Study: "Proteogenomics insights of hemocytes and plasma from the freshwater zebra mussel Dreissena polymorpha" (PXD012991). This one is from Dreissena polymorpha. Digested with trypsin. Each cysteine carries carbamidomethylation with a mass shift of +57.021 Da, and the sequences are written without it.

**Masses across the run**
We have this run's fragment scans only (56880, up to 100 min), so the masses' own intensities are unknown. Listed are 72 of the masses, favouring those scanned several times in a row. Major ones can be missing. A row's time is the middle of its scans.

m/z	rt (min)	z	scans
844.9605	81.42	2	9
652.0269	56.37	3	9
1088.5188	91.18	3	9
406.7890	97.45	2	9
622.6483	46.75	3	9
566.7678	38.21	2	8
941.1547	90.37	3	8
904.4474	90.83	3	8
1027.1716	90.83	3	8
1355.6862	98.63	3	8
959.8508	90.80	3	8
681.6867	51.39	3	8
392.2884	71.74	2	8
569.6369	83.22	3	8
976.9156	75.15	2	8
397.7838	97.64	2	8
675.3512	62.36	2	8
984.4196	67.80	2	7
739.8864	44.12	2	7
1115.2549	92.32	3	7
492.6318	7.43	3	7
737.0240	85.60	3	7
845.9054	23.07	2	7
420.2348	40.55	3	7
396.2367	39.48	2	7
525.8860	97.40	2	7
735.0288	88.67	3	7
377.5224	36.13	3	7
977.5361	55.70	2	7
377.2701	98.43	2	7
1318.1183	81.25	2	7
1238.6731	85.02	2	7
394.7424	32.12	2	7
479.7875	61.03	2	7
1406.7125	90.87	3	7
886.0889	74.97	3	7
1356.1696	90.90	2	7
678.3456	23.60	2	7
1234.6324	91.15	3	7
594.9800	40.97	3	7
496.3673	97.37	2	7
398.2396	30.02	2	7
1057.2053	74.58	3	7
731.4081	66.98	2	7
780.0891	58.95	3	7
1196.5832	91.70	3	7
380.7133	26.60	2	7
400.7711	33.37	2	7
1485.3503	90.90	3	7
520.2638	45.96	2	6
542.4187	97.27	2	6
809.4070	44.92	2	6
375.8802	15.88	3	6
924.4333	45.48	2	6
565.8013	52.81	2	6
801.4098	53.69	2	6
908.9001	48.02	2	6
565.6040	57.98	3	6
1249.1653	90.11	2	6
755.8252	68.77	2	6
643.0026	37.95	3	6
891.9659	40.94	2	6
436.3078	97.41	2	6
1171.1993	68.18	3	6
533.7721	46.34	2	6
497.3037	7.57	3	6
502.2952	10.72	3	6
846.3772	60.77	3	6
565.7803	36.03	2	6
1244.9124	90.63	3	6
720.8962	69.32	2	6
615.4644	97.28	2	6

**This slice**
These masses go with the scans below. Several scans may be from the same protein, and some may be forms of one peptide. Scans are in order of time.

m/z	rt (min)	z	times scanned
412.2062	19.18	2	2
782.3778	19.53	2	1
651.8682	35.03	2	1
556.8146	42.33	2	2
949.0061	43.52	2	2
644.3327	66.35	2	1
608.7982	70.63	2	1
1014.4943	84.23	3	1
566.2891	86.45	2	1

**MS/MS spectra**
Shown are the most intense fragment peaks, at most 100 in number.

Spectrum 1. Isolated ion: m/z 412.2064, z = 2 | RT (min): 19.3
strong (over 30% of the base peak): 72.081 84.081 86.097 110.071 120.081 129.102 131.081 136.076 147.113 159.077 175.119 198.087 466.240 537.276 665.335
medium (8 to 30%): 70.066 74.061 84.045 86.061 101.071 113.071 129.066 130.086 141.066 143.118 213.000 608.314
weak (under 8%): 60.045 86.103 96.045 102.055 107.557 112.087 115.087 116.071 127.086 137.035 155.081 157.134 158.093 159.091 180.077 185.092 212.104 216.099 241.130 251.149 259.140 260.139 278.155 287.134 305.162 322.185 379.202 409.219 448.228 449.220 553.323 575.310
Leading candidate: GTGAAGSFR (almost certain, 99%)
Protein: H15 domain-containing protein (DPMN_110414, A0A9D4KCB9)
Peak identities: y1 at 175.12; y2 at 322.19; y3 at 409.22; y4 at 466.24; y5 at 537.28; y6 at 608.31; y7 at 665.34; b2 at 159.08; b3 at 216.10; b4 at 287.13; y1-NH3 at 158.09; y2-NH3 at 305.16; y4-H2O at 448.23; y5-H2O^2 at 260.14; b2-H2O at 141.07; b3-H2O at 198.09; a2 at 131.08; a4 at 259.14; internal-GA-CO at 101.07; internal-GA at 129.07; immonium S at 60.05; immonium T at 74.06; immonium R-NH3 at 112.09; immonium F at 120.08

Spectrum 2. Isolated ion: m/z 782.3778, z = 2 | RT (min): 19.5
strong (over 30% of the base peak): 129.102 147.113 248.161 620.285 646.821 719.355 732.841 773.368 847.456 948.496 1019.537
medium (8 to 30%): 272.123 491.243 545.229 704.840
Leading candidate: VGDSGEATKVEENTK (almost certain, 99%)
Protein: CAAX prenyl protease (DPMN_052559, A0A9D4CJW7)
Peak identities: y1 at 147.11; y2 at 248.16; y4 at 491.24; y5 at 620.29; y6 at 719.36; y7 at 847.46; y8 at 948.50; y9 at 1019.54; y12^2 at 646.82; y14^2 at 732.84; b3 at 272.12; a2 at 129.10; parent-H2O^2 at 773.37

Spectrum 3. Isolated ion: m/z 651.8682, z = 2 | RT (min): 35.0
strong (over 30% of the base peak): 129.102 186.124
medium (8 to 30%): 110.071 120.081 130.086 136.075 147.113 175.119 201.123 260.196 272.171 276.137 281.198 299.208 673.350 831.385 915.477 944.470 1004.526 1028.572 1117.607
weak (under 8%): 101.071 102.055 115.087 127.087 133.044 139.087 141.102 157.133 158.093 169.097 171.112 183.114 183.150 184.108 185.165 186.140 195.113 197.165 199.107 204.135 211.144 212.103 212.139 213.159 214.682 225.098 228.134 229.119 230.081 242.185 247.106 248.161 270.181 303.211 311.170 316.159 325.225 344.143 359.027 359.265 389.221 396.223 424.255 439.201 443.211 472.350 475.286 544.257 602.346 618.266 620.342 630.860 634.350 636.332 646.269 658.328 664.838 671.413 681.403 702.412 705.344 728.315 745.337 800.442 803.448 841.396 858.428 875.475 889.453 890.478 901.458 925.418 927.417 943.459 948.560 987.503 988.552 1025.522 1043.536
Leading candidate: GKLNSTDDIVIK (almost certain, 99%)
Protein: PB1 domain-containing protein (DPMN_051211, A0A9D4CJ14)
Peak identities: y1 at 147.11; y2 at 260.20; y3 at 359.27; y4 at 472.35; y7 at 803.45; y8 at 890.48; y9 at 1004.53; y10 at 1117.61; b2 at 186.12; b3 at 299.21; b8 at 831.39; b9 at 944.47; b10 at 1043.54; y1-H2O at 129.10; y1-NH3 at 130.09; y2-H2O at 242.19; y9-NH3 at 987.50; b2-NH3 at 169.10; b3-H2O at 281.20; b4-NH3 at 396.22; b10-H2O at 1025.52; internal-DDI at 344.14; internal-DDIV at 443.21
Likely co-fragmented peptide: M(ox)KLDEPVNLTK, charge 2, m/z 652.35; its peaks: y2 at 248.16; b2 at 276.14; b3 at 389.22; y4 at 475.29; y8 at 915.48; b8 at 943.46

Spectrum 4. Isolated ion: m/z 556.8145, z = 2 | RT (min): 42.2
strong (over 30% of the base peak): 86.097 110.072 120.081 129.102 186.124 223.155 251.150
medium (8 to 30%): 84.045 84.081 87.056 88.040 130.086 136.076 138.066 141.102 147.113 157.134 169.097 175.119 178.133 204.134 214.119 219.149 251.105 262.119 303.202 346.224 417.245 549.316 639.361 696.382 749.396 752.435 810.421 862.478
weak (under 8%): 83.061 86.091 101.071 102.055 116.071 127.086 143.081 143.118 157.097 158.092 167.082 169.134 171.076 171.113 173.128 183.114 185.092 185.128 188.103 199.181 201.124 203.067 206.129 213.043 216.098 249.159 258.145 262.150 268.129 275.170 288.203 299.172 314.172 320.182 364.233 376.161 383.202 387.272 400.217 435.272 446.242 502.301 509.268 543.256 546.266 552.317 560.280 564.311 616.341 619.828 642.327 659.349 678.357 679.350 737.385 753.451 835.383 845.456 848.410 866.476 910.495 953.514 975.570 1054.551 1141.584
Leading candidate: HILANFNVGK (almost certain, 99%)
Protein: H15 domain-containing protein (DPMN_110414, A0A9D4KCB9)
Peak identities: y1 at 147.11; y2 at 204.13; y3 at 303.20; y4 at 417.25; y5 at 564.31; y6 at 678.36; y7 at 749.40; y8 at 862.48; y9 at 975.57; b2 at 251.15; b3 at 364.23; b4 at 435.27; b5 at 549.32; b6 at 696.38; b7 at 810.42; y1-H2O at 129.10; y1-NH3 at 130.09; y2-H2O at 186.12; y4-NH3 at 400.22; y8-NH3 at 845.46; b3-H2O at 346.22; b6-NH3 at 679.35; b8-H2O^2 at 446.24; a2 at 223.16; internal-VG at 157.10; internal-LA-CO at 157.13; internal-LA at 185.13; internal-NV at 214.12; internal-NF at 262.12; internal-LAN at 299.17; internal-NFN at 376.16; immonium K-NH3 at 84.08; immonium L/I at 86.10; immonium N at 87.06; immonium H at 110.07; immonium F at 120.08

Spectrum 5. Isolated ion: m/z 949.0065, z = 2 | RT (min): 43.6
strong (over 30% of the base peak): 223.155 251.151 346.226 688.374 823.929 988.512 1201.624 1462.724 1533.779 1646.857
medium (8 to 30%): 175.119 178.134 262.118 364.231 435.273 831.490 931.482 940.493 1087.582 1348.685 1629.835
Against scan 4, the neutral mass is about 784.38 Da heavier. Recurring here: scan 4's b2, b3 and b4. Shifted by that mass: scan 4's y1 to 931.48 (y9 here), y2 to 988.51 (y10 here), y3 to 1087.58 (y11 here), y4 to 1201.62 (y12 here), y5 to 1348.69 (y13 here).
Leading candidate: HILANFNVGKDAAAVNSR (almost certain, 99%)
Protein: H15 domain-containing protein (DPMN_110414, A0A9D4KCB9)
Peak identities: y1 at 175.12; y7 at 688.37; y9 at 931.48; y10 at 988.51; y11 at 1087.58; y12 at 1201.62; y13 at 1348.69; y14 at 1462.72; y15 at 1533.78; y16 at 1646.86; y16^2 at 823.93; b2 at 251.15; b3 at 364.23; b4 at 435.27; y16-NH3 at 1629.84; b3-H2O at 346.23; a2 at 223.16; parent-NH3^2 at 940.49; internal-NF at 262.12

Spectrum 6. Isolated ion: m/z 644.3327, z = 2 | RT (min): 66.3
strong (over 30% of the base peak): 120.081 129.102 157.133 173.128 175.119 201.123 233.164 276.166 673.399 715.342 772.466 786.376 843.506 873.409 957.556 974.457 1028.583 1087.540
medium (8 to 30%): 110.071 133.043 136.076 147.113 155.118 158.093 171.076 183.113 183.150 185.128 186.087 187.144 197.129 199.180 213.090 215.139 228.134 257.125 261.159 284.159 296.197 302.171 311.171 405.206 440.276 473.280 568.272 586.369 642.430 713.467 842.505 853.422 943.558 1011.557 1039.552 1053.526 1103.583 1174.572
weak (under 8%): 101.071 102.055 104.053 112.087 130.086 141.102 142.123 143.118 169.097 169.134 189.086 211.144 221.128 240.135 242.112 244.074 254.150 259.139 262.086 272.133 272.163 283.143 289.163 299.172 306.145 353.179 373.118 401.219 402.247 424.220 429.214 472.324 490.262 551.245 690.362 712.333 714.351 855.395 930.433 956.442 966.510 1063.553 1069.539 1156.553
Leading candidate: LSLTSAFYETR (almost certain, 99%)
Protein: Laminin G domain-containing protein (DPMN_051844, A0A9D4CIK3)
Peak identities: y1 at 175.12; y2 at 276.17; y3 at 405.21; y4 at 568.27; y5 at 715.34; y6 at 786.38; y7 at 873.41; y8 at 974.46; y9 at 1087.54; y10 at 1174.57; b2 at 201.12; y1-NH3 at 158.09; y2-NH3 at 259.14; y4-NH3 at 551.25; y7-H2O at 855.40; y8-H2O at 956.44; y9-H2O at 1069.54; y10-H2O at 1156.55; b2-H2O at 183.11; b3-H2O at 296.20; a2 at 173.13; internal-TS-H2O at 171.08; internal-LT-CO at 187.14; internal-TS at 189.09; internal-LT-H2O at 197.13; internal-LT at 215.14; internal-SLT-H2O at 284.16; internal-SLT at 302.17; internal-SAF at 306.15; immonium E at 102.06; immonium R-NH3 at 112.09; immonium F at 120.08; immonium Y at 136.08
Likely co-fragmented peptide: FIANAVSLAINR, charge 2, m/z 644.87; its peaks: b2 at 261.16; y2 at 289.16; y3 at 402.25; y4 at 473.28; y5 at 586.37; y6 at 673.40; y7 at 772.47; y8 at 843.51; y10 at 1028.58

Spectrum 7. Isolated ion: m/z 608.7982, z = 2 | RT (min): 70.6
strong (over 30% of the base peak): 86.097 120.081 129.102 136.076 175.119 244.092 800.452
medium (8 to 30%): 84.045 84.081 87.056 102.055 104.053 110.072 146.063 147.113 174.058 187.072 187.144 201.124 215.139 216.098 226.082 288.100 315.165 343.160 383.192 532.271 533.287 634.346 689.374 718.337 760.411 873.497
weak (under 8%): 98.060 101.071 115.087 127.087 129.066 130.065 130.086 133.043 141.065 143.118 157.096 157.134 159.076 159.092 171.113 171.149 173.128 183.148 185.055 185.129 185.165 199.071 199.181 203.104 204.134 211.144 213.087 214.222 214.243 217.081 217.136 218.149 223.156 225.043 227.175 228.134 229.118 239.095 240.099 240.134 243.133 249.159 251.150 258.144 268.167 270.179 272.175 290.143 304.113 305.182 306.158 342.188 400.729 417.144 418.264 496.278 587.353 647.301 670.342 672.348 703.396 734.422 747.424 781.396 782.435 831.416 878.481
Leading candidate: (ac)-MNEPGIDLTGK (almost certain, 99%)
Protein: PB1 domain-containing protein (DPMN_051211, A0A9D4CJ14)
Peak identities: y1 at 147.11; y2 at 204.13; y3 at 305.18; y4 at 418.26; y5 at 533.29; y7 at 703.40; y8 at 800.45; y8^2 at 400.73; b1 at 174.06; b2 at 288.10; b3 at 417.14; y1-H2O at 129.10; y1-NH3 at 130.09; y5-H2O^2 at 258.14; y8-H2O at 782.44; a1 at 146.06; internal-PGI at 268.17; internal-PGID at 383.19; internal-PGIDL at 496.28; immonium E-H2O at 84.05; immonium K-NH3 at 84.08; immonium L/I at 86.10; immonium N at 87.06; immonium E at 102.06; immonium M at 104.05

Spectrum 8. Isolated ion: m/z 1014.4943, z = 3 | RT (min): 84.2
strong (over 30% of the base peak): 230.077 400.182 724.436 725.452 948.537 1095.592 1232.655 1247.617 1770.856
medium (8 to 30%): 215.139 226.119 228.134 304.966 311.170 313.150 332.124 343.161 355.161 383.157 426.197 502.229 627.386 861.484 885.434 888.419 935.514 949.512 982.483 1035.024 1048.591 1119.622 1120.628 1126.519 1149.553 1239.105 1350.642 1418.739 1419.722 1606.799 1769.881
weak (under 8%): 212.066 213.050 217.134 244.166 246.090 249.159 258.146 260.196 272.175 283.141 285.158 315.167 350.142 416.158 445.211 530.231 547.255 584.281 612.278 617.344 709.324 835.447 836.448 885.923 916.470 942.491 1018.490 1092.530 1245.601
Leading candidate: DNLGFPVNDWLYSTWHFSHPPLLER via the M+1 peak (almost certain, 99%)
Protein: CAAX prenyl protease (DPMN_052559, A0A9D4CJW7)
Peak identities: y5 at 627.39; y6 at 724.44; y7 at 861.48; y8 at 948.54; y9 at 1095.59; y10 at 1232.66; y11 at 1418.74; y13 at 1606.80; y14 at 1769.88; y14^2 at 885.43; y16^2 at 1035.02; y17^2 at 1092.53; y18^2 at 1149.55; y20^2 at 1247.62; b2 at 230.08; b3 at 343.16; b4 at 400.18; b5 at 547.26; y20-NH3^2 at 1239.11; b2-H2O at 212.07; b2-NH3 at 213.05; b4-NH3 at 383.16; b5-NH3 at 530.23; a3 at 315.17; internal-NL at 228.13; internal-NLG at 285.16; internal-PVN at 311.17; internal-NDW at 416.16; internal-PVND at 426.20; internal-PVNDW at 612.28

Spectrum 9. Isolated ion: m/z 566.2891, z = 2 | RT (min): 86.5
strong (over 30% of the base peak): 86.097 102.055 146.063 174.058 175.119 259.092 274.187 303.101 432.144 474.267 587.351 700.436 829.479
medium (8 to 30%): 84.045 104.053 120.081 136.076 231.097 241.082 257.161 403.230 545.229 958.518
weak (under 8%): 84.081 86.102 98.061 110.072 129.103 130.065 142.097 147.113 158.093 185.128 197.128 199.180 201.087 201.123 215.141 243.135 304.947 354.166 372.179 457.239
Leading candidate: (ac)-MEELIAEVR (almost certain, 99%)
Protein: Agenet-like domain-containing protein (DPMN_139315, A0A9D4G5R4)
Peak identities: y1 at 175.12; y2 at 274.19; y3 at 403.23; y4 at 474.27; y5 at 587.35; y6 at 700.44; y7 at 829.48; y8 at 958.52; b1 at 174.06; b2 at 303.10; b3 at 432.14; b4 at 545.23; y1-NH3 at 158.09; y2-NH3 at 257.16; y4-NH3 at 457.24; a1 at 146.06; internal-IA at 185.13; internal-AE at 201.09; internal-EL-CO at 215.14; internal-EE-CO at 231.10; internal-EE-H2O at 241.08; internal-EL at 243.14; internal-EE at 259.09; internal-EEL-H2O at 354.17; internal-EEL at 372.18; immonium E-H2O at 84.05; immonium L/I at 86.10; immonium E at 102.06; immonium M at 104.05

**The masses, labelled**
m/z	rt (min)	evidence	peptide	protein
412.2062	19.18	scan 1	GTGAAGSFR	H15 domain-containing protein (A0A9D4KCB9)
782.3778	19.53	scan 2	VGDSGEATKVEENTK	CAAX prenyl protease (A0A9D4CJW7)
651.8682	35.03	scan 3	GKLNSTDDIVIK	PB1 domain-containing protein (A0A9D4CJ14)
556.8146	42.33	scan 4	HILANFNVGK	H15 domain-containing protein (A0A9D4KCB9)
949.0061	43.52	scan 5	HILANFNVGKDAAAVNSR	H15 domain-containing protein (A0A9D4KCB9)
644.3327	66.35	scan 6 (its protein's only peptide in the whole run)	LSLTSAFYETR	Laminin G domain-containing protein (A0A9D4CIK3) (rests on one peptide)
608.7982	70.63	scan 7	(ac)-MNEPGIDLTGK	PB1 domain-containing protein (A0A9D4CJ14)
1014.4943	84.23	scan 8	DNLGFPVNDWLYSTWHFSHPPLLER via the M+1 peak	CAAX prenyl protease (A0A9D4CJW7)
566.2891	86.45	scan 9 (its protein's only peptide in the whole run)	(ac)-MEELIAEVR	Agenet-like domain-containing protein (A0A9D4G5R4) (rests on one peptide)

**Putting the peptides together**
- Scans 1, 4 and 5: 3 peptides of H15 domain-containing protein (DPMN_110414, A0A9D4KCB9). These scans cover residues 53-70 and 89-97 of its 192 residues.
- Scans 2 and 8: 2 peptides of CAAX prenyl protease (DPMN_052559, A0A9D4CJW7). These scans cover residues 293-307 and 430-454 of its 462 residues.
- Scans 3 and 7: 2 peptides of PB1 domain-containing protein (DPMN_051211, A0A9D4CJ14). These scans cover residues 1-11 and 47-58 of its 487 residues.